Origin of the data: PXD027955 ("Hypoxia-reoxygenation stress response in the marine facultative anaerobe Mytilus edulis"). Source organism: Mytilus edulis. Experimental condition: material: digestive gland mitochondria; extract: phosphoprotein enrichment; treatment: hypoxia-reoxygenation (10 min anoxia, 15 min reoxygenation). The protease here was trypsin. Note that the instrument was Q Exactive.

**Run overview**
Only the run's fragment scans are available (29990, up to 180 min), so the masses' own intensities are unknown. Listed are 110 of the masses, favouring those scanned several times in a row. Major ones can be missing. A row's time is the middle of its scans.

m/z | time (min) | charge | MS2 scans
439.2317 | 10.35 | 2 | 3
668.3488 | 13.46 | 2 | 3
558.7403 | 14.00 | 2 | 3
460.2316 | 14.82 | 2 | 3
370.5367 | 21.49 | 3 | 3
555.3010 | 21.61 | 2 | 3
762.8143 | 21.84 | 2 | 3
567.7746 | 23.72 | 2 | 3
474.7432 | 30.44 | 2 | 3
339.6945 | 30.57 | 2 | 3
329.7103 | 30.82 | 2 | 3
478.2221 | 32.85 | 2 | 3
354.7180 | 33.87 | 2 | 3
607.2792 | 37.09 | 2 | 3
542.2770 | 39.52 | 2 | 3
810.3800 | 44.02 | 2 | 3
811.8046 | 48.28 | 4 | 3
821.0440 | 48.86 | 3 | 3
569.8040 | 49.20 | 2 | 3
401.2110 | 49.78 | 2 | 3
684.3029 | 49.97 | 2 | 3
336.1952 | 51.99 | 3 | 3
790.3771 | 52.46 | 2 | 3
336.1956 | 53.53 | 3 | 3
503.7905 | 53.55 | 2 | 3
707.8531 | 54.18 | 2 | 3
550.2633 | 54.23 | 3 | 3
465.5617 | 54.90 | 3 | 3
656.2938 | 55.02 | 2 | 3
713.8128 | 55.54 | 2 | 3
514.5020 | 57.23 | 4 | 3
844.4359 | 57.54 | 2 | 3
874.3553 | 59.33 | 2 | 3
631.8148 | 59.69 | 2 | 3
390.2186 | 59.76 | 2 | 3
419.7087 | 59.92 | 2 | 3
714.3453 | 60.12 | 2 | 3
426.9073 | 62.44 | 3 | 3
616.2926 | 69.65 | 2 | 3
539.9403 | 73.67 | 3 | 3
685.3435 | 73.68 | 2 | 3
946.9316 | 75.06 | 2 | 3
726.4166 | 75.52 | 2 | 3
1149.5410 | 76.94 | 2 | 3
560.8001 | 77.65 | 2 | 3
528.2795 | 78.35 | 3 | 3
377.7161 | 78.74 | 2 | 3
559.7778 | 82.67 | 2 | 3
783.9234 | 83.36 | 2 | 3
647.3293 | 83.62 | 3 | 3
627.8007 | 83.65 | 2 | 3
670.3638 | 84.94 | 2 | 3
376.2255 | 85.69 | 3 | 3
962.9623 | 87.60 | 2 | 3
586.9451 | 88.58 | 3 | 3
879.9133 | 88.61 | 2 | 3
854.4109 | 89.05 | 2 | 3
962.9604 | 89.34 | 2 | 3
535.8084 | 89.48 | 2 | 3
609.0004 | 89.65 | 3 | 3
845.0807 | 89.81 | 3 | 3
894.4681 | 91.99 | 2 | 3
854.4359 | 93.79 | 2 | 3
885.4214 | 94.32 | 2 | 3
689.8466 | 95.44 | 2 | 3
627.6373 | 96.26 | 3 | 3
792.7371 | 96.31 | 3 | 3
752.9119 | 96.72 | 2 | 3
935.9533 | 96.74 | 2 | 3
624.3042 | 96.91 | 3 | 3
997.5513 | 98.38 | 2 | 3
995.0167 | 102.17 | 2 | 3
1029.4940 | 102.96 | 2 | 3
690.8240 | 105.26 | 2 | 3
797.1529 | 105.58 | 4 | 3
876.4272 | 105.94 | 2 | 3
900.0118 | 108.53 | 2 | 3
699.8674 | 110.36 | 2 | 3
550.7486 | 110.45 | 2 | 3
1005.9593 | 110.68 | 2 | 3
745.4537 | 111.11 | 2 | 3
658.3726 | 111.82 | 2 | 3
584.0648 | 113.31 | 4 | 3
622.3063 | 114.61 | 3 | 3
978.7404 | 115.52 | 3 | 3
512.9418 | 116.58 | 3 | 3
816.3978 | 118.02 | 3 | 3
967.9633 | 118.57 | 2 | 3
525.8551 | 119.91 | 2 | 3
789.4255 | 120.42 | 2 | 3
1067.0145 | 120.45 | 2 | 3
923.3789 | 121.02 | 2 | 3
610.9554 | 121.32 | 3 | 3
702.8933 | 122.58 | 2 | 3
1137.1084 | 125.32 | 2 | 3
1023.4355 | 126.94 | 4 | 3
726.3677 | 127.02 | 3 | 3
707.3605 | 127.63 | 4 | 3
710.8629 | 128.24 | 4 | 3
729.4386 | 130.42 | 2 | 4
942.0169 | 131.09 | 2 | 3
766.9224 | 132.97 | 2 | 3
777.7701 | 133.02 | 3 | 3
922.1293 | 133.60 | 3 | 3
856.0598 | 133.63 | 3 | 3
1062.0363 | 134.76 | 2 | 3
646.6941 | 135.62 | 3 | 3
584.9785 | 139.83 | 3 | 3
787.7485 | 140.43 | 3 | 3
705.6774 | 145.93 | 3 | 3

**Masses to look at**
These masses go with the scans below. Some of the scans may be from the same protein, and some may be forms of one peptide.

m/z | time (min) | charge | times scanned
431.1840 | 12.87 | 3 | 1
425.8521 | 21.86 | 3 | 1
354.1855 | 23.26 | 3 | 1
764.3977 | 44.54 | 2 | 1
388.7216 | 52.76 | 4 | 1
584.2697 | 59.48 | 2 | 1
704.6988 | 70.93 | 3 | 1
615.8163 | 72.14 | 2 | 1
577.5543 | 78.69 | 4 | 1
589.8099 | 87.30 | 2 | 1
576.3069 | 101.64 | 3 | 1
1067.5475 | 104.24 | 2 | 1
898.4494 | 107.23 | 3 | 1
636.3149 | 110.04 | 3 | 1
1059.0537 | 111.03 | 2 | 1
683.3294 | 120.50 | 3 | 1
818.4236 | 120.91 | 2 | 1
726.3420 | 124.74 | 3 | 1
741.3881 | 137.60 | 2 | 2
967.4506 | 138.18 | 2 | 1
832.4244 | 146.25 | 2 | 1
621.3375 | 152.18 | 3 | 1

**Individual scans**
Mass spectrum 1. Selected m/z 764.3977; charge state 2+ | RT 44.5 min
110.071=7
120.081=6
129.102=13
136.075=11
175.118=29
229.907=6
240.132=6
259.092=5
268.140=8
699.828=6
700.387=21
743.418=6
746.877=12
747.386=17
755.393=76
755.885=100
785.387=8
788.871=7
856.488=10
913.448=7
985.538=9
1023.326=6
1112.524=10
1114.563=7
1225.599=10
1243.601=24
Peptide matches:
1. QREEEIQAQLQR (prob. 99%)
Source protein: Armadillo repeat-containing protein 3 (MEDL_57363, A0A8S3UNT4)
Annotated peaks:
m/z 175.118: y1
m/z 259.092: internal-EE
m/z 268.140: b2-NH3
m/z 743.418: y6
m/z 755.393: precursor-H2O++
m/z 755.885: precursor-NH3++
m/z 785.387: b6
m/z 856.488: y7
m/z 913.448: b7
m/z 985.538: y8
m/z 1112.524: b9
m/z 1114.563: y9
m/z 1225.599: b10
m/z 1243.601: y10

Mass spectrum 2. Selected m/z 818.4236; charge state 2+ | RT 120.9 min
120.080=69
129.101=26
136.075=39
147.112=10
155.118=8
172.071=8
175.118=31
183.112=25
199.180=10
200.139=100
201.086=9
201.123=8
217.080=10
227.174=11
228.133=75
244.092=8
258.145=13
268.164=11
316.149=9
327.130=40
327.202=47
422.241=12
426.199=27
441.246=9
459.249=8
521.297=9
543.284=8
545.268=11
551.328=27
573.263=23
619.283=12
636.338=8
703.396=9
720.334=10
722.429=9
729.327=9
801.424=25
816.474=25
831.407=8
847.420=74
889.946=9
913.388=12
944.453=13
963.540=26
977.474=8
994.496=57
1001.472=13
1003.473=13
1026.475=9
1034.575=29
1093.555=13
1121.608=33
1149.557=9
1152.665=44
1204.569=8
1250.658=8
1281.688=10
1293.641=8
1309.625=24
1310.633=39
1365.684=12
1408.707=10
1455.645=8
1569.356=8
Peptide matches:
1. NLVSEVFPNDVFQK (prob. 99%)
Source protein: ECI2 (MEDL_45524, A0A8S3TGI2)
Annotated peaks:
m/z 120.080: immonium F
m/z 129.101: y1-H2O
m/z 147.112: y1
m/z 200.139: a2
m/z 217.080: internal-SE
m/z 228.133: b2
m/z 258.145: y2-NH3
m/z 316.149: internal-VSE
m/z 327.130: internal-PND
m/z 327.202: b3
m/z 422.241: y3
m/z 426.199: internal-PNDV
m/z 543.284: b5
m/z 573.263: internal-PNDVF
m/z 636.338: y5
m/z 847.420: y7
m/z 977.474: y8-NH3
m/z 994.496: y8
m/z 1093.555: y9
m/z 1309.625: y11
m/z 1310.633: y11 13C
m/z 1408.707: y12

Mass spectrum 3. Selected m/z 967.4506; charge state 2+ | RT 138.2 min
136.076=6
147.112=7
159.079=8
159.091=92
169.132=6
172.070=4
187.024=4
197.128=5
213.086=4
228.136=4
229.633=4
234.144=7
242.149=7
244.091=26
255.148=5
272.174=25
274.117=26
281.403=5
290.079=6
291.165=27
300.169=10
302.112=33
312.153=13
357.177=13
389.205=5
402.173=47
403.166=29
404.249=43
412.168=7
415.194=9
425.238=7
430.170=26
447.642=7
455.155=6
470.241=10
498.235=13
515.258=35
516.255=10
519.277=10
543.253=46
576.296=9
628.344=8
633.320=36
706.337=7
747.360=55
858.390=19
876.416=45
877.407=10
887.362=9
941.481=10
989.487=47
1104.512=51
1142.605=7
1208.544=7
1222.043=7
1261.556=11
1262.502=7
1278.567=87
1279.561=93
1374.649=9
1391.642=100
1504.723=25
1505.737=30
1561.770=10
Peptide matches:
1. GADWLLC[+71.0371]DIENGGDLGSK (prob. 90%)
Source protein: Pyruvate kinase (MEDL_53070, A0A8S3U4G4)
Annotated peaks:
m/z 147.112: y1
m/z 159.091: immonium W
m/z 172.070: internal-NG
m/z 234.144: y2
m/z 244.091: b3
m/z 272.174: internal-WL-CO
m/z 274.117: internal-DW-CO
m/z 290.079: internal-C[+71.0371]D
m/z 291.165: y3
m/z 300.169: internal-WL
m/z 302.112: internal-DW
m/z 357.177: internal-IEN
m/z 402.173: a4
m/z 403.166: internal-LC[+71.0371]D
m/z 404.249: y4
m/z 415.194: internal-DWL
m/z 430.170: b4
m/z 515.258: a5
m/z 519.277: y5
m/z 543.253: b5
m/z 576.296: y6
m/z 633.320: y7
m/z 747.360: y8
m/z 858.390: y9-H2O
m/z 989.487: y10
m/z 1104.512: y11
m/z 1278.567: y12
m/z 1279.561: y12 13C
m/z 1391.642: y13
m/z 1504.723: y14
m/z 1505.737: y14 13C

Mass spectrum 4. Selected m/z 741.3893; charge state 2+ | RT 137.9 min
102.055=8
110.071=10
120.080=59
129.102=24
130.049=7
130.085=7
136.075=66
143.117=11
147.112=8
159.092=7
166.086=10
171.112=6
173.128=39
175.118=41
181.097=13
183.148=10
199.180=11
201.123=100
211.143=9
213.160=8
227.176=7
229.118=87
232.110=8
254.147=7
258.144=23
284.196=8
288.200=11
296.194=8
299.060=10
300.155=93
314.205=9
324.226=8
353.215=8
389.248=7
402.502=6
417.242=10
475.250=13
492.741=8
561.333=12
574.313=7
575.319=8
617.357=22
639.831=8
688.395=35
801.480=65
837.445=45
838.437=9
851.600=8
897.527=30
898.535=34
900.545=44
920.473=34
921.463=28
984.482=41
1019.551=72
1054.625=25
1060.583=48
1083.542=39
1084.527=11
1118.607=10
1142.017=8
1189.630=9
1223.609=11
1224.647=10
Peptide matches:
1. SGLYC[+57.0215]VLATVLER picked at isotope +1 (prob. 45%)
2. SGLYC[+57.0215]VLATVIER picked at isotope +1 (prob. 45%)
Mass alone cannot separate the I and L versions.
Source protein: protein-tyrosine-phosphatase (MEDL_43989, A0A8S3TQK1)
Annotated peaks under the best match:
m/z 102.055: immonium E
m/z 136.075: immonium Y
m/z 175.118: y1
m/z 258.144: b3
m/z 284.196: internal-VLA
m/z 296.194: internal-TVL-H2O
m/z 314.205: internal-TVL
m/z 417.242: y3
m/z 617.357: y5
m/z 688.395: y6
m/z 801.480: y7
m/z 900.545: y8
m/z 1060.583: y9

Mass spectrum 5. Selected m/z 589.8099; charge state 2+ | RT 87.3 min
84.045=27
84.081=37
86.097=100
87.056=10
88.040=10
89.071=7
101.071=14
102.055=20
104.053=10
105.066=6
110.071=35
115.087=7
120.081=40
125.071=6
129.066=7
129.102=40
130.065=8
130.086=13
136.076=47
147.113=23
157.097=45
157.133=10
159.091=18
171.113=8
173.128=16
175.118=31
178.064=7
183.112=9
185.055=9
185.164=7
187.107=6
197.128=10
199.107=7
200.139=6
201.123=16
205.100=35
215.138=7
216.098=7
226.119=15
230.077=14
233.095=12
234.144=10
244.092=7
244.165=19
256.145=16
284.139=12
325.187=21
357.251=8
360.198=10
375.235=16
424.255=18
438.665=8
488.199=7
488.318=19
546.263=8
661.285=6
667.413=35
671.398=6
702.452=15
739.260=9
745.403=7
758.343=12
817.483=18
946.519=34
Peptide matches:
1. TMEDTLLTVR (prob. 99%)
Source protein: ARFIP (MEDL_46172, A0A8S3TXL7)
Annotated peaks:
m/z 84.045: immonium E-H2O
m/z 86.097: immonium L/I
m/z 88.040: immonium D
m/z 102.055: immonium E
m/z 104.053: immonium M
m/z 175.118: y1
m/z 205.100: a2
m/z 233.095: b2
m/z 375.235: y3
m/z 488.318: y4
m/z 702.452: y6
m/z 817.483: y7
m/z 946.519: y8

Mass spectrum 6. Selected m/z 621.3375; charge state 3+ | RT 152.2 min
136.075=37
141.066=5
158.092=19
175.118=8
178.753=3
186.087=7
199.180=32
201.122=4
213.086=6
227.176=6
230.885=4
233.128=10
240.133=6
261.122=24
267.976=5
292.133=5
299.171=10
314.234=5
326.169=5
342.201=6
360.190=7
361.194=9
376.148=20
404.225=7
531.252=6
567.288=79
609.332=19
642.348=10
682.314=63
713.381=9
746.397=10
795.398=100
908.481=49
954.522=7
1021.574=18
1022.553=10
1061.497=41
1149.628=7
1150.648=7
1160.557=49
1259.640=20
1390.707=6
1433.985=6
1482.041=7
Peptide matches:
1. NAIETLAQLLLDYQTR (prob. 99%)
Source protein: Armadillo repeat-containing protein 3 (MEDL_57363, A0A8S3UNT4)
Annotated peaks:
m/z 136.075: immonium Y
m/z 158.092: a2
m/z 175.118: y1
m/z 186.087: b2
m/z 299.171: b3
m/z 404.225: y3
m/z 567.288: y4
m/z 642.348: b6
m/z 682.314: y5
m/z 713.381: b7
m/z 795.398: y6
m/z 908.481: y7
m/z 954.522: b9
m/z 1021.574: y8
m/z 1149.628: y9
Probably mixed in: ILDPYVVGEEHYTVAR, charge 3, m/z 620.99; its peaks: b2 227.176, b3 342.201, y5 609.332, y6 746.397, y9 1061.497, y11 1259.640

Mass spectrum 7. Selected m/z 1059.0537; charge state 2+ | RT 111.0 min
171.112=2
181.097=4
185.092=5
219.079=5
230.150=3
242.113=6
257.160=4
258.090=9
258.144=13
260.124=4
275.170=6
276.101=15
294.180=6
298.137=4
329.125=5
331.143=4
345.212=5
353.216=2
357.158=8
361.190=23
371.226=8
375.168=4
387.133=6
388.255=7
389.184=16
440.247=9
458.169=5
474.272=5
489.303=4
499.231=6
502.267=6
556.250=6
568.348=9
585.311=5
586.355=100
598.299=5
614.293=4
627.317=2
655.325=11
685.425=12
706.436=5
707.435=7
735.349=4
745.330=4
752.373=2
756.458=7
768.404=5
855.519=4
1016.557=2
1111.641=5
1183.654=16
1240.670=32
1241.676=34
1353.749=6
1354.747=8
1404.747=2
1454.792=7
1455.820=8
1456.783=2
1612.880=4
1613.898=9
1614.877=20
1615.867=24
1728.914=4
Peptide matches:
1. MSGIIC[+57.0215]TIGPAC[+57.0215]VAVPTLQK picked at isotope +1 (prob. 99%)
Source protein: Pyruvate kinase (MEDL_53070, A0A8S3U4G4)
Annotated peaks:
m/z 171.112: internal-GI
m/z 219.079: b2
m/z 257.160: y2-H2O
m/z 258.090: b3-H2O
m/z 258.144: y2-NH3
m/z 275.170: y2
m/z 276.101: b3
m/z 329.125: internal-PAC[+57.0215]
m/z 331.143: internal-AC[+57.0215]V
m/z 357.158: internal-IC[+57.0215]T-H2O
m/z 361.190: a4
m/z 371.226: y3-NH3
m/z 375.168: internal-IC[+57.0215]T
m/z 388.255: y3
m/z 389.184: b4
m/z 440.247: internal-PTLQ
m/z 474.272: a5
m/z 489.303: y4
m/z 499.231: internal-PAC[+57.0215]VA
m/z 502.267: b5
m/z 568.348: y5-H2O
m/z 586.355: y5
m/z 598.299: internal-PAC[+57.0215]VAV
m/z 685.425: y6
m/z 745.330: b7-H2O
m/z 756.458: y7
m/z 855.519: y8
m/z 1183.654: y11
m/z 1240.670: y12
m/z 1241.676: y12 13C
m/z 1353.749: y13
m/z 1354.747: y13 13C
m/z 1454.792: y14

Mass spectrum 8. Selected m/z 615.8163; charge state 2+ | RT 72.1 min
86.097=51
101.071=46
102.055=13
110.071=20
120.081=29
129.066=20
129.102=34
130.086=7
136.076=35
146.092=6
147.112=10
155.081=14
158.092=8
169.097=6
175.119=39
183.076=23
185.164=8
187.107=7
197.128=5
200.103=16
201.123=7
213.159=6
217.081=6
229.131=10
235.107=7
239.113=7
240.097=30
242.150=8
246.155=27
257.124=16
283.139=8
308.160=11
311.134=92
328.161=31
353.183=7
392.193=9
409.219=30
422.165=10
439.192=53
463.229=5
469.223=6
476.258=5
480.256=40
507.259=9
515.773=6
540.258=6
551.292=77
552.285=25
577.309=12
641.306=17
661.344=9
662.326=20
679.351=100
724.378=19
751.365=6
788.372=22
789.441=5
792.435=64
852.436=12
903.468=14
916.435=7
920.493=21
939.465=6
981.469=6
Peptide matches:
1. [-17.0265]-QAQQLQAAYAR (prob. 99%)
Source protein: Pyruvate kinase (MEDL_53070, A0A8S3U4G4)
Annotated peaks:
m/z 86.097: immonium L/I
m/z 101.071: immonium Q
m/z 136.076: immonium Y
m/z 155.081: a2
m/z 158.092: y1-NH3
m/z 175.119: y1
m/z 183.076: b2
m/z 200.103: internal-AQ
m/z 229.131: y2-NH3
m/z 235.107: internal-AY
m/z 242.150: internal-QL
m/z 246.155: y2
m/z 257.124: internal-QQ
m/z 283.139: a3
m/z 311.134: b3
m/z 328.161: internal-AQQ
m/z 392.193: y3-NH3
m/z 409.219: y3
m/z 422.165: b4-NH3
m/z 439.192: b4
m/z 463.229: y4-NH3
m/z 480.256: y4
m/z 551.292: y5
m/z 662.326: b6-H2O
m/z 679.351: y6
m/z 751.365: b7
m/z 792.435: y7
m/z 903.468: y8-NH3
m/z 920.493: y8
Probably mixed in: VSEQFTAM[+15.9949]FR, charge 2, m/z 616.29; its peaks: b2 187.107, y3 469.223, y4 540.258, y5 641.306, y6 788.372, y7 916.435

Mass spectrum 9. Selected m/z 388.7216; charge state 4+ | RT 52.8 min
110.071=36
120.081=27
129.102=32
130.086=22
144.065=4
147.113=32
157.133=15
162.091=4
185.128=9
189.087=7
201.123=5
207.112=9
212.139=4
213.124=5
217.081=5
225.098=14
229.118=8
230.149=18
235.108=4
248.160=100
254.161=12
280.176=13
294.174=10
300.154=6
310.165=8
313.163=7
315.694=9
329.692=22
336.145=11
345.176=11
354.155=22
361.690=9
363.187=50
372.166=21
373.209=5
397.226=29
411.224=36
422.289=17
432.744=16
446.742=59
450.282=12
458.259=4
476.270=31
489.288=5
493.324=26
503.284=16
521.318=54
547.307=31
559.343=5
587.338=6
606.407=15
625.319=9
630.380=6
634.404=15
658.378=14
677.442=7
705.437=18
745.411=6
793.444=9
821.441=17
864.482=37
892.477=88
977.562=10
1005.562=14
Peptide matches:
1. FSHPRPVAIALDTK (prob. 99%)
Source protein: Pyruvate kinase (MEDL_53070, A0A8S3U4G4)
Annotated peaks:
m/z 110.071: immonium H
m/z 120.081: immonium F
m/z 129.102: y1-H2O
m/z 130.086: y1-NH3
m/z 147.113: y1
m/z 157.133: internal-AI-CO
m/z 185.128: internal-AI
m/z 189.087: internal-DT-CO
m/z 201.123: internal-LD-CO
m/z 207.112: a2
m/z 217.081: internal-DT
m/z 225.098: internal-SH
m/z 229.118: internal-LD
m/z 230.149: y2-H2O
m/z 235.108: b2
m/z 248.160: y2
m/z 254.161: internal-PR
m/z 300.154: internal-ALD
m/z 313.163: b5++
m/z 345.176: y3-H2O
m/z 354.155: b3-H2O
m/z 361.690: b6++
m/z 363.187: y3
m/z 372.166: b3
m/z 411.224: b7++
m/z 446.742: b8++
m/z 450.282: internal-PRPV
m/z 458.259: y4-H2O
m/z 476.270: y4
m/z 503.284: b9++
m/z 521.318: internal-PRPVA
m/z 547.307: y5
m/z 625.319: b5
m/z 634.404: internal-PRPVAI
m/z 793.444: a7
m/z 821.441: b7
m/z 864.482: a8
m/z 892.477: b8
m/z 977.562: a9
m/z 1005.562: b9

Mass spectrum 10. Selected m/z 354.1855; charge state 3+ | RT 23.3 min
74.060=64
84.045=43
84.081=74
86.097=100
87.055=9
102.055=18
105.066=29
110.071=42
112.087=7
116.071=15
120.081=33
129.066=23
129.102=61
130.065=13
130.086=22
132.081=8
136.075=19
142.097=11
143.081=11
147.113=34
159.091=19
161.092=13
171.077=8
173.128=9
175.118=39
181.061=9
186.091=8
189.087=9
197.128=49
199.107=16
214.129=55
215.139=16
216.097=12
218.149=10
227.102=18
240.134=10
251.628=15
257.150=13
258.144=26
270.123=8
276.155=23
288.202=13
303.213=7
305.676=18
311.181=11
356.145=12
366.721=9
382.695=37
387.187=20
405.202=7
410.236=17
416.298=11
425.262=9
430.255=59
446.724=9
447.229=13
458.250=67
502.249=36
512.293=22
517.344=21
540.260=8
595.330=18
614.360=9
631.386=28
Peptide matches:
1. RGPFTPEEK (prob. 99%)
Source protein: Succinate dehydrogenase [ubiquinone] cytochrome b small subunit (MEDL_55971, A0A8S3UMG8)
Annotated peaks:
m/z 74.060: y1++
m/z 84.045: immonium E-H2O
m/z 84.081: immonium K-NH3
m/z 102.055: immonium E
m/z 112.087: immonium R-NH3
m/z 120.081: immonium F
m/z 129.102: y1-H2O
m/z 130.086: y1-NH3
m/z 147.113: y1
m/z 214.129: b2
m/z 251.628: y4++
m/z 258.144: y2-H2O
m/z 276.155: y2
m/z 311.181: b3
m/z 356.145: internal-PEE
m/z 387.187: y3-H2O
m/z 405.202: y3
m/z 430.255: a4
m/z 458.250: b4
m/z 502.249: y4

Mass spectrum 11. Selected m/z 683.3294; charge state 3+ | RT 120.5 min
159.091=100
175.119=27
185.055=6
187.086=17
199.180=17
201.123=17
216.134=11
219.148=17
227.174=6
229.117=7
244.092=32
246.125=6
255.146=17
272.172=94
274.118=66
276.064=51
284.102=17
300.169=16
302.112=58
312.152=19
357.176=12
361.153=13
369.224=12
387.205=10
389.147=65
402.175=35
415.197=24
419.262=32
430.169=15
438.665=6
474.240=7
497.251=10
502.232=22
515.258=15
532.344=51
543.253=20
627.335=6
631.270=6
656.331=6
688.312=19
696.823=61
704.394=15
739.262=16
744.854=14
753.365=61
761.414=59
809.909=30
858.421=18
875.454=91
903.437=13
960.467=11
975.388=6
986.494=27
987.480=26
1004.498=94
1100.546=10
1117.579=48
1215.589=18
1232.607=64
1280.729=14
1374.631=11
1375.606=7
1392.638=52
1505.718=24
Relative to scan 3, the neutral mass is about 114.08 Da heavier. Shared peaks include scan 3's b3, b4 and b5. Shifted by that mass: scan 3's y12 to 1392.638 (y13 here), y13 to 1505.718 (y14 here).
Peptide matches:
1. GADWLLC[+57.0215]DIENGGDLGSKK (prob. 99%)
Source protein: Pyruvate kinase (MEDL_53070, A0A8S3U4G4)
Annotated peaks:
m/z 159.091: immonium W
m/z 199.180: internal-LL-CO
m/z 201.123: internal-DI-CO
m/z 216.134: internal-SK
m/z 227.174: internal-LL
m/z 229.117: internal-DI
m/z 244.092: b3
m/z 274.118: internal-DW-CO
m/z 276.064: internal-C[+57.0215]D
m/z 300.169: internal-WL
m/z 302.112: internal-DW
m/z 357.176: internal-IEN
m/z 387.205: internal-LLC[+57.0215]
m/z 389.147: internal-LC[+57.0215]D
m/z 402.175: a4
m/z 415.197: internal-DWL
m/z 419.262: y4
m/z 430.169: b4
m/z 502.232: internal-LLC[+57.0215]D
m/z 515.258: a5
m/z 532.344: y5
m/z 543.253: b5
m/z 656.331: b6
m/z 688.312: y13-NH3++
m/z 696.823: y13++
m/z 704.394: y7
m/z 744.854: y14-NH3++
m/z 753.365: y14++
m/z 761.414: y8
m/z 809.909: y15++
m/z 858.421: y9-NH3
m/z 875.454: y9
m/z 960.467: y17++
m/z 986.494: y10-H2O
m/z 987.480: y10-NH3
m/z 1004.498: y10
m/z 1100.546: y11-NH3
m/z 1117.579: y11
m/z 1215.589: y12-NH3
m/z 1232.607: y12
m/z 1374.631: y13-H2O
m/z 1375.606: y13-NH3
m/z 1392.638: y13
m/z 1505.718: y14

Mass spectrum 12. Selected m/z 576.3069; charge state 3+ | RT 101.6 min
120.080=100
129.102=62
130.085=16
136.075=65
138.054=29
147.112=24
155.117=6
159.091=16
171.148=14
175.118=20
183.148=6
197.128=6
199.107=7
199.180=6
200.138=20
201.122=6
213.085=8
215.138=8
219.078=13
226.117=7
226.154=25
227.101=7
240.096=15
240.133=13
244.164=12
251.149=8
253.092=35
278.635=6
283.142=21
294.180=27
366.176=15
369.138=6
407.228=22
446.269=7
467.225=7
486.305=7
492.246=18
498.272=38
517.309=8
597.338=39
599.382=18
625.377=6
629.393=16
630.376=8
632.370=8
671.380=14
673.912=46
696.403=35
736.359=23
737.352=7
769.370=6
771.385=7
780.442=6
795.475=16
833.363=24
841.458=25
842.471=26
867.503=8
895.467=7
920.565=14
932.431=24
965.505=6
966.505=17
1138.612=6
Peptide matches:
1. AM[+15.9949]IEKDEVVVVGFFK (prob. 75%)
Annotated peaks:
m/z 120.080: immonium F
m/z 129.102: y1-H2O
m/z 130.085: y1-NH3
m/z 147.112: y1
m/z 219.078: b2
m/z 294.180: y2
m/z 498.272: y4
m/z 597.338: y5
m/z 696.403: y6
m/z 769.370: b7-CH4SO
m/z 795.475: y7
m/z 833.363: b7
m/z 932.431: b8
m/z 1138.612: y10

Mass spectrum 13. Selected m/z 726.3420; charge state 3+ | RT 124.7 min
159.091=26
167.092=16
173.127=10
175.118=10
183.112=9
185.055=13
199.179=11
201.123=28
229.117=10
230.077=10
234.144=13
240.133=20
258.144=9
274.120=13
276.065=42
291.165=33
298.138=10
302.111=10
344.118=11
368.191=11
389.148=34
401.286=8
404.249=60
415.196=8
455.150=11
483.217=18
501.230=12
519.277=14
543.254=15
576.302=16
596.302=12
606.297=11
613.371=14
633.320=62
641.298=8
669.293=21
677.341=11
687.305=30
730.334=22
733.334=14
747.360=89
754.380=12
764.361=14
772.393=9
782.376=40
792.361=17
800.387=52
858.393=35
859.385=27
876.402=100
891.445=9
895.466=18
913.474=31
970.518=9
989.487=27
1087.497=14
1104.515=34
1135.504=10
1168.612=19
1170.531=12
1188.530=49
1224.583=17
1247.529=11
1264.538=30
Compared with scan 3, the neutral mass is about 243.12 Da heavier. Shared peaks include that scan's y3, y4, y5, y6, y7, y8, y10 and y11.
Peptide matches:
1. EKGADWLLC[+57.0215]DIENGGDLGSK (prob. 99%)
Source protein: Pyruvate kinase (MEDL_53070, A0A8S3U4G4)
Annotated peaks:
m/z 159.091: immonium W
m/z 201.123: internal-DI-CO
m/z 229.117: internal-DI
m/z 230.077: internal-GGD
m/z 234.144: y2
m/z 240.133: b2-H2O
m/z 258.144: b2
m/z 274.120: internal-LC[+57.0215]
m/z 276.065: internal-C[+57.0215]D
m/z 291.165: y3
m/z 298.138: b3-NH3
m/z 302.111: internal-DW
m/z 344.118: internal-NGGD
m/z 368.191: b4-H2O
m/z 389.148: internal-LC[+57.0215]D
m/z 404.249: y4
m/z 415.196: internal-DWL
m/z 483.217: b5-H2O
m/z 501.230: b5
m/z 519.277: y5
m/z 576.302: y6
m/z 633.320: y7
m/z 669.293: b6-H2O
m/z 687.305: b6
m/z 730.334: y8-NH3
m/z 747.360: y8
m/z 772.393: a7
m/z 782.376: b7-H2O
m/z 792.361: b14-H2O++
m/z 800.387: b7
m/z 858.393: y9-H2O
m/z 876.402: y9
m/z 895.466: b8-H2O
m/z 913.474: b8
m/z 989.487: y10
m/z 1104.515: y11
m/z 1170.531: b10-H2O
m/z 1188.530: b10
m/z 1264.538: y12

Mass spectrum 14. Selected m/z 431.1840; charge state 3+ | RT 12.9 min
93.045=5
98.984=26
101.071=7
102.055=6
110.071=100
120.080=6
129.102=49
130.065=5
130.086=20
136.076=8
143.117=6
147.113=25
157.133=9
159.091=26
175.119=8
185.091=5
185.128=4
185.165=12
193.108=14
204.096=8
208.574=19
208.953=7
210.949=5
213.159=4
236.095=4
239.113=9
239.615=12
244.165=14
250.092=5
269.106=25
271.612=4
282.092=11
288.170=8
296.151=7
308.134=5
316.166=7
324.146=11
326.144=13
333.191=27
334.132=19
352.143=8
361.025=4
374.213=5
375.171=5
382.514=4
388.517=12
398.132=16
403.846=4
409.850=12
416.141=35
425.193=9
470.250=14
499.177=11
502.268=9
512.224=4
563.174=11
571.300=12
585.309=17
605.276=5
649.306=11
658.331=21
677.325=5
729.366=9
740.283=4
Peptide matches:
1. HMM[+15.9949]M[+15.9949]ASTHWK (prob. 99%)
Source protein: Succinate dehydrogenase [ubiquinone] cytochrome b small subunit (MEDL_55971, A0A8S3UMG8)
Annotated peaks:
m/z 110.071: immonium H
m/z 129.102: y1-H2O
m/z 130.086: y1-NH3
m/z 147.113: y1
m/z 159.091: immonium W
m/z 208.574: b3++
m/z 239.113: internal-TH
m/z 269.106: b2
m/z 282.092: b4++
m/z 296.151: internal-HW-CO
m/z 308.134: internal-STH-H2O
m/z 316.166: y2-NH3
m/z 324.146: internal-HW
m/z 326.144: internal-STH
m/z 333.191: y2
m/z 352.143: b3-CH4SO
m/z 398.132: b3-H2O
m/z 409.850: precursor-CH4SO+++
m/z 416.141: b3
m/z 425.193: internal-THW
m/z 470.250: y3
m/z 499.177: b4-CH4SO
m/z 512.224: y8++
m/z 563.174: b4
m/z 571.300: y4
m/z 658.331: y5
m/z 729.366: y6

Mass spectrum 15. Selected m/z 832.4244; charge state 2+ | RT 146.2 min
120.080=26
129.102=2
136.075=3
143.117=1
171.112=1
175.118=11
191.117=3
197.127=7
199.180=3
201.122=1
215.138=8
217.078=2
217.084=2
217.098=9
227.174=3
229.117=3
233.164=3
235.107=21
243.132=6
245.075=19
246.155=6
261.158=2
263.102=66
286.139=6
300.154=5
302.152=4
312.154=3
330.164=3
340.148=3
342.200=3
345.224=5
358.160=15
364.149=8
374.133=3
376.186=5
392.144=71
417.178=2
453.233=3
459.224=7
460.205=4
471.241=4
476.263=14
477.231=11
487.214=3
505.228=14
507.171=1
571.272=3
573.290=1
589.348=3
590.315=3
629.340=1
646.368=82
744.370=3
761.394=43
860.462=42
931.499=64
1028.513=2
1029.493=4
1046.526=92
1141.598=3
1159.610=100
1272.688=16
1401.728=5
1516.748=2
Peptide matches:
1. FDEILDAVDGIMVAR (prob. 99%)
Source protein: Pyruvate kinase (MEDL_53070, A0A8S3U4G4)
Annotated peaks:
m/z 120.080: immonium F
m/z 143.117: internal-AV-CO
m/z 171.112: internal-AV
m/z 175.118: y1
m/z 199.180: internal-IL-CO
m/z 201.122: internal-LD-CO
m/z 215.138: internal-EI-CO
m/z 227.174: internal-IL
m/z 229.117: internal-LD
m/z 235.107: a2
m/z 243.132: internal-EI
m/z 245.075: internal-DE
m/z 246.155: y2
m/z 263.102: b2
m/z 286.139: internal-DAV
m/z 300.154: internal-LDA
m/z 302.152: internal-GIM
m/z 340.148: internal-DEI-H2O
m/z 342.200: internal-ILD
m/z 345.224: y3
m/z 358.160: internal-DEI
m/z 364.149: a3
m/z 374.133: b3-H2O
m/z 392.144: b3
m/z 417.178: internal-DGIM
m/z 471.241: internal-DEIL
m/z 476.263: y4
m/z 477.231: a4
m/z 487.214: b4-H2O
m/z 505.228: b4
m/z 589.348: y5
m/z 629.340: y6-NH3
m/z 646.368: y6
m/z 744.370: y7-NH3
m/z 761.394: y7
m/z 860.462: y8
m/z 931.499: y9
m/z 1028.513: y10-H2O
m/z 1029.493: y10-NH3
m/z 1046.526: y10
m/z 1141.598: y11-H2O
m/z 1159.610: y11
m/z 1272.688: y12
m/z 1401.728: y13
m/z 1516.748: y14

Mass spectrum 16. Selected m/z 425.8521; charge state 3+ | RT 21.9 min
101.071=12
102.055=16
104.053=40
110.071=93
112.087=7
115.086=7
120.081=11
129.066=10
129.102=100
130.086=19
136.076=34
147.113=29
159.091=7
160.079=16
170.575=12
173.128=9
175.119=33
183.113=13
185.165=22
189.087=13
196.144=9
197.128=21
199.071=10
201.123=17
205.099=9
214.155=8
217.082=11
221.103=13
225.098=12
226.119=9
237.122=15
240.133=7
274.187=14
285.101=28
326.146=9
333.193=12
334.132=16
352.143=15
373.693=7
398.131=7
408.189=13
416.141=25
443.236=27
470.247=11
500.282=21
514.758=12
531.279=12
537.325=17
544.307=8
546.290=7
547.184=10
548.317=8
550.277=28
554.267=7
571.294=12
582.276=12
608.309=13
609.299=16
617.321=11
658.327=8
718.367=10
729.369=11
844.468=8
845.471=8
Against scan 14, this peptide measures about 16.00 Da lighter. The peaks in common include that scan's b3, y1, y2, y3, y4, y5 and y6. Moved by the same mass: that scan's b4 to 547.184.
Peptide matches:
1. HM[+15.9949]MMASTHWK (prob. 95%)
Source protein: Succinate dehydrogenase [ubiquinone] cytochrome b small subunit (MEDL_55971, A0A8S3UMG8)
Annotated peaks:
m/z 104.053: immonium M
m/z 110.071: immonium H
m/z 129.102: y1-H2O
m/z 130.086: y1-NH3
m/z 147.113: y1
m/z 159.091: immonium W
m/z 221.103: b2-CH4SO
m/z 285.101: b2
m/z 326.146: internal-STH
m/z 333.193: y2
m/z 352.143: b3-CH4SO
m/z 398.131: b3-H2O
m/z 416.141: b3
m/z 470.247: y3
m/z 547.184: b4
m/z 554.267: y4-NH3
m/z 571.294: y4
m/z 658.327: y5
m/z 729.369: y6

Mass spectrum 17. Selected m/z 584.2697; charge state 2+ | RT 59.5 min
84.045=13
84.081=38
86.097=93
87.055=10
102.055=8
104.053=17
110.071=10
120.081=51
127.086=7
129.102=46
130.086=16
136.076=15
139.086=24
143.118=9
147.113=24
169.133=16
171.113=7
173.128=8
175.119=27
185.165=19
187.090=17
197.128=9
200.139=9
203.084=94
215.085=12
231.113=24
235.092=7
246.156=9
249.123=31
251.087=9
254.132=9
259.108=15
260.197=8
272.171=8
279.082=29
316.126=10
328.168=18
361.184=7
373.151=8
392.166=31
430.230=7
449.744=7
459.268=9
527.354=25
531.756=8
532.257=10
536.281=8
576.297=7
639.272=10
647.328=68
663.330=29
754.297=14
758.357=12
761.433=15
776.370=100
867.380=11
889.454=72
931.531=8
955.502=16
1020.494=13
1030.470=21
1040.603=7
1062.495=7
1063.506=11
Peptide matches:
1. M[+15.9949]MIEGMNVAR (prob. 95%)
Source protein: Pyruvate kinase (MEDL_53070, A0A8S3U4G4)
Annotated peaks:
m/z 84.045: immonium E-H2O
m/z 86.097: immonium L/I
m/z 87.055: immonium N
m/z 102.055: immonium E
m/z 104.053: immonium M
m/z 175.119: y1
m/z 215.085: b2-CH4SO
m/z 246.156: y2
m/z 251.087: a2
m/z 279.082: b2
m/z 328.168: b3-CH4SO
m/z 392.166: b3
m/z 459.268: y4
m/z 647.328: y6
m/z 758.357: y7-H2O
m/z 776.370: y7
m/z 889.454: y8
m/z 1020.494: y9

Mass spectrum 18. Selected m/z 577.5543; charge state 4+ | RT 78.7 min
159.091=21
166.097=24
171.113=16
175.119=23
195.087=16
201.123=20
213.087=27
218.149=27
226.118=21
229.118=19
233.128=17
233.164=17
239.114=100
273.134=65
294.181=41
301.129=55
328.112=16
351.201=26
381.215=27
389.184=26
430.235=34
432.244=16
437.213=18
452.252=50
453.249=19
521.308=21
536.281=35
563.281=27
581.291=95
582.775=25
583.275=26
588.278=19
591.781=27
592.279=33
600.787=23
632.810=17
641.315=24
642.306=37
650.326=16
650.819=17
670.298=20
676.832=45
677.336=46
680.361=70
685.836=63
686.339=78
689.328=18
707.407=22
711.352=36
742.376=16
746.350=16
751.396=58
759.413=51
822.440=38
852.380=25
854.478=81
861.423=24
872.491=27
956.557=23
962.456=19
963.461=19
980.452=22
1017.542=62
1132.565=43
Peptide matches:
1. HTPTPTEPTHTVAIAAVEASFK picked at isotope +2 (prob. 99%)
Source protein: Pyruvate kinase (MEDL_53070, A0A8S3U4G4)
Annotated peaks:
m/z 239.114: b2
m/z 294.181: y2
m/z 381.215: y3
m/z 437.213: b4
m/z 452.252: y4
m/z 536.281: internal-PTHTV
m/z 563.281: y5-H2O
m/z 581.291: y5
m/z 591.781: b11-H2O++
m/z 592.279: b11-H2O++ 13C
m/z 600.787: b11++
m/z 641.315: b12-H2O++
m/z 650.326: b12++
m/z 676.832: b13-H2O++
m/z 677.336: b13-H2O++ 13C
m/z 680.361: y6
m/z 685.836: b13++
m/z 686.339: b13++ 13C
m/z 742.376: b14++
m/z 746.350: b7-H2O
m/z 751.396: y7
m/z 822.440: y8
m/z 861.423: b8
m/z 962.456: b9
m/z 963.461: b9 13C

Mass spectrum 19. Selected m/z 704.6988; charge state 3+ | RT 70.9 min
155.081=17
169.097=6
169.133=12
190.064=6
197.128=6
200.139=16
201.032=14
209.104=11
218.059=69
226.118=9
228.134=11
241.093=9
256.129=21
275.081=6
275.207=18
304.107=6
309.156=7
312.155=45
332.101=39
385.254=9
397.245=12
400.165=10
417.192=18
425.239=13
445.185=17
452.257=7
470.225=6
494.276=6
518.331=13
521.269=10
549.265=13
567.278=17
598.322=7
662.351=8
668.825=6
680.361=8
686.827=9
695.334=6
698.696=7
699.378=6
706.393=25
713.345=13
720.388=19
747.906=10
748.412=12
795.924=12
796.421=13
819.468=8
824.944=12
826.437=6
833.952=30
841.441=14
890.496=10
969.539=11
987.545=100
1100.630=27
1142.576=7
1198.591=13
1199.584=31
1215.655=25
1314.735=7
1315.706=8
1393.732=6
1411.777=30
Peptide matches:
1. GC[+57.0215]NLPGTPVDLPAVSDKDKK picked at isotope +1 (prob. 99%)
Source protein: Pyruvate kinase (MEDL_53070, A0A8S3U4G4)
Annotated peaks:
m/z 155.081: internal-PG
m/z 169.097: internal-PA
m/z 169.133: internal-PV-CO
m/z 190.064: a2
m/z 197.128: internal-PV
m/z 200.139: internal-NL-CO
m/z 218.059: b2
m/z 228.134: internal-NL
m/z 256.129: internal-PGT
m/z 275.081: internal-C[+57.0215]N
m/z 275.207: y2
m/z 304.107: a3
m/z 312.155: internal-PVD
m/z 332.101: b3
m/z 417.192: a4
m/z 425.239: internal-PVDL
m/z 445.185: b4
m/z 470.225: internal-PAVSD
m/z 494.276: y9++
m/z 518.331: y4
m/z 567.278: internal-PGTPVD
m/z 598.322: internal-PAVSDK
m/z 706.393: y13++
m/z 720.388: y6
m/z 747.906: y14-H2O++
m/z 748.412: y14-H2O++ 13C
m/z 824.944: y16-H2O++
m/z 833.952: y16++
m/z 890.496: y8
m/z 969.539: y9-H2O
m/z 987.545: y9
m/z 1100.630: y10
m/z 1215.655: y11
m/z 1314.735: y12
m/z 1411.777: y13

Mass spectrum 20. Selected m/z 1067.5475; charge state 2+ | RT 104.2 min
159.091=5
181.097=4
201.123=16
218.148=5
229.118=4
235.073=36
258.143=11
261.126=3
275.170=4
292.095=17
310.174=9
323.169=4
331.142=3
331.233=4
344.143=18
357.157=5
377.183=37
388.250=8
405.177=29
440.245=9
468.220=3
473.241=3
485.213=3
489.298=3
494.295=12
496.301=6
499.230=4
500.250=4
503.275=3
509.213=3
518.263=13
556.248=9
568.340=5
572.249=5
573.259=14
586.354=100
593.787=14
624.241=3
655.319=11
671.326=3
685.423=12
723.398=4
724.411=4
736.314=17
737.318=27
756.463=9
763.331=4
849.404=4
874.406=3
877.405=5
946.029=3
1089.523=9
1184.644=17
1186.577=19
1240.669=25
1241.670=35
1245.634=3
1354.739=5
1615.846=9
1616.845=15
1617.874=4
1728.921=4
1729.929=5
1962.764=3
Peptide matches:
1. M[+15.9949]SGIIC[+57.0215]TIGPAC[+57.0215]VAVPTLQK picked at isotope +2 (prob. 99%)
Source protein: Pyruvate kinase (MEDL_53070, A0A8S3U4G4)
Annotated peaks:
m/z 235.073: b2
m/z 258.143: y2-NH3
m/z 275.170: y2
m/z 292.095: b3
m/z 331.142: internal-AC[+57.0215]V
m/z 377.183: a4
m/z 388.250: y3
m/z 405.177: b4
m/z 440.245: internal-PTLQ
m/z 489.298: y4
m/z 499.230: internal-PAC[+57.0215]VA
m/z 500.250: b5-H2O
m/z 518.263: b5
m/z 568.340: y5-H2O
m/z 586.354: y5
m/z 685.423: y6
m/z 756.463: y7
m/z 874.406: b8-H2O
m/z 1240.669: y12
m/z 1241.670: y12 13C

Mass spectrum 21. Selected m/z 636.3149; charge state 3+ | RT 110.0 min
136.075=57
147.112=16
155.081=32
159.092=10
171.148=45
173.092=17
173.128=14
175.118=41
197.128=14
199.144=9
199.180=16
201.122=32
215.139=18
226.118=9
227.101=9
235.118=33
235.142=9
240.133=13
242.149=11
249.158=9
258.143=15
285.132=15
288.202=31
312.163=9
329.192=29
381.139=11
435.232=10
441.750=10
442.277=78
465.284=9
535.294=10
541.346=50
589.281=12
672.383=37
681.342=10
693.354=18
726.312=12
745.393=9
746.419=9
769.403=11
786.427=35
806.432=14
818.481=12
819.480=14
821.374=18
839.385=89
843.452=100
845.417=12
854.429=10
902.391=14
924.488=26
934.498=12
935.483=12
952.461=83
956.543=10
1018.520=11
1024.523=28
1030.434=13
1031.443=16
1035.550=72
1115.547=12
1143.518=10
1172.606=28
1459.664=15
Peptide matches:
1. EAESAVFHTQLFEELR picked at isotope +1 (prob. 99%)
Source protein: Pyruvate kinase (MEDL_53070, A0A8S3U4G4)
Annotated peaks:
m/z 173.092: a2
m/z 175.118: y1
m/z 288.202: y2
m/z 693.354: y5
m/z 745.393: y12++
m/z 806.432: y6
m/z 934.498: y7
m/z 1018.520: y8-NH3
m/z 1035.550: y8
m/z 1172.606: y9

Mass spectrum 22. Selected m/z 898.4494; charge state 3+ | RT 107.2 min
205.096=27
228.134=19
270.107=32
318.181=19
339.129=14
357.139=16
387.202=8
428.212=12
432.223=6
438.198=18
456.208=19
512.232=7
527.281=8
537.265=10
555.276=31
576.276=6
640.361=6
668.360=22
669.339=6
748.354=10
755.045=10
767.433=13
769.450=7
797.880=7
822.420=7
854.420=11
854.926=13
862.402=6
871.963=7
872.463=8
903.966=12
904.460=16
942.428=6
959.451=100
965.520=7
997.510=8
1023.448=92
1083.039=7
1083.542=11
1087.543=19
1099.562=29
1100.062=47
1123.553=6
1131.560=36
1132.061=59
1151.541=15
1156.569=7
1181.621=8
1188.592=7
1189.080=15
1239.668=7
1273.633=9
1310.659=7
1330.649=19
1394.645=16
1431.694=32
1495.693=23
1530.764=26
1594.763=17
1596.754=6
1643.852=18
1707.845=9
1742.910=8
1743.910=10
Peptide matches:
1. GFINPGDSVVIVTGWKPGSGSTNTM[+15.9949]R (prob. 90%)
Source protein: Pyruvate kinase (MEDL_53070, A0A8S3U4G4)
Annotated peaks:
m/z 205.096: b2
m/z 270.107: internal-PGD
m/z 318.181: b3
m/z 357.139: internal-PGDS
m/z 432.223: b4
m/z 456.208: internal-PGDSV
m/z 512.232: y10++
m/z 555.276: internal-PGDSVV
m/z 576.276: y11++
m/z 748.354: y14++
m/z 797.880: y15++
m/z 854.420: y16++
m/z 854.926: y16++ 13C
m/z 862.402: y9-CH4SO
m/z 871.963: y17-CH4SO++
m/z 872.463: y17-CH4SO++ 13C
m/z 903.966: y17++
m/z 904.460: b18-NH3++
m/z 959.451: y10-CH4SO
m/z 1023.448: y10
m/z 1083.039: y21++
m/z 1083.542: y21++ 13C
m/z 1087.543: y11-CH4SO
m/z 1099.562: b11
m/z 1131.560: y22++
m/z 1132.061: y22++ 13C
m/z 1151.541: y11
m/z 1181.621: b12-NH3
m/z 1188.592: y23++
m/z 1273.633: y12-CH4SO
m/z 1330.649: y13-CH4SO
m/z 1394.645: y13
m/z 1431.694: y14-CH4SO
m/z 1495.693: y14
m/z 1530.764: y15-CH4SO
m/z 1594.763: y15
m/z 1643.852: y16-CH4SO
m/z 1707.845: y16
m/z 1742.910: y17-CH4SO
m/z 1743.910: y17-CH4SO 13C

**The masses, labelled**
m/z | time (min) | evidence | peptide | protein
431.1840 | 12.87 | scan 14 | HMM[+15.9949]M[+15.9949]ASTHWK | Succinate dehydrogenase [ubiquinone] cytochrome b small subunit (A0A8S3UMG8)
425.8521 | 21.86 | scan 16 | HM[+15.9949]MMASTHWK | Succinate dehydrogenase [ubiquinone] cytochrome b small subunit (A0A8S3UMG8)
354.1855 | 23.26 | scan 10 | RGPFTPEEK | Succinate dehydrogenase [ubiquinone] cytochrome b small subunit (A0A8S3UMG8)
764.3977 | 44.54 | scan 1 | QREEEIQAQLQR | Armadillo repeat-containing protein 3 (A0A8S3UNT4)
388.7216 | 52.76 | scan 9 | FSHPRPVAIALDTK | Pyruvate kinase (A0A8S3U4G4)
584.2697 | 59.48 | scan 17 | M[+15.9949]MIEGMNVAR | Pyruvate kinase (A0A8S3U4G4)
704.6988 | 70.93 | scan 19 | GC[+57.0215]NLPGTPVDLPAVSDKDKK picked at isotope +1 | Pyruvate kinase (A0A8S3U4G4)
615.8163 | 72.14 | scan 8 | [-17.0265]-QAQQLQAAYAR | Pyruvate kinase (A0A8S3U4G4)
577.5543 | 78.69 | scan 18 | HTPTPTEPTHTVAIAAVEASFK picked at isotope +2 | Pyruvate kinase (A0A8S3U4G4)
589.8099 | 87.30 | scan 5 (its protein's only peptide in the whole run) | TMEDTLLTVR | ARFIP (A0A8S3TXL7) (rests on one peptide)
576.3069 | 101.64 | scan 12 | AM[+15.9949]IEKDEVVVVGFFK (uncertain) | -
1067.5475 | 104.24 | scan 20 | M[+15.9949]SGIIC[+57.0215]TIGPAC[+57.0215]VAVPTLQK picked at isotope +2 | Pyruvate kinase (A0A8S3U4G4)
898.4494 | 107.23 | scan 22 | GFINPGDSVVIVTGWKPGSGSTNTM[+15.9949]R | Pyruvate kinase (A0A8S3U4G4)
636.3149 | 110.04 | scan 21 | EAESAVFHTQLFEELR picked at isotope +1 | Pyruvate kinase (A0A8S3U4G4)
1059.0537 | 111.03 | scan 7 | MSGIIC[+57.0215]TIGPAC[+57.0215]VAVPTLQK picked at isotope +1 | Pyruvate kinase (A0A8S3U4G4)
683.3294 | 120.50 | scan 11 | GADWLLC[+57.0215]DIENGGDLGSKK | Pyruvate kinase (A0A8S3U4G4)
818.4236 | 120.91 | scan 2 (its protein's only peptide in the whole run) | NLVSEVFPNDVFQK | ECI2 (A0A8S3TGI2) (rests on one peptide)
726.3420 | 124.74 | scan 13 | EKGADWLLC[+57.0215]DIENGGDLGSK | Pyruvate kinase (A0A8S3U4G4)
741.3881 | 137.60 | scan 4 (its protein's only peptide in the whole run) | SGLYC[+57.0215]VLATVLER picked at isotope +1 (I or L uncertain) | protein-tyrosine-phosphatase (A0A8S3TQK1) (rests on one peptide)
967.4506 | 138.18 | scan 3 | GADWLLC[+71.0371]DIENGGDLGSK | Pyruvate kinase (A0A8S3U4G4)
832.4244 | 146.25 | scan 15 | FDEILDAVDGIMVAR | Pyruvate kinase (A0A8S3U4G4)
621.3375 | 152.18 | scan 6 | NAIETLAQLLLDYQTR | Armadillo repeat-containing protein 3 (A0A8S3UNT4)

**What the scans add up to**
- Scans 1 and 6: 2 peptides of Armadillo repeat-containing protein 3 (MEDL_57363, A0A8S3UNT4). These scans cover residues 188-203 and 723-734 of its 930 residues.
- Scans 3, 7, 8, 9, 11, 13, 15, 17, 18, 19, 20, 21 and 22: 12 peptides of Pyruvate kinase (MEDL_53070, A0A8S3U4G4). These scans cover residues 140-150, 170-199, 224-237, 309-349, 402-416, 455-470, 472-493 and 572-597 of its 651 residues.
- Scans 10, 14 and 16: 2 peptides of Succinate dehydrogenase [ubiquinone] cytochrome b small subunit (MEDL_55971, A0A8S3UMG8). These scans cover residues 55-63 and 67-76 of its 166 residues.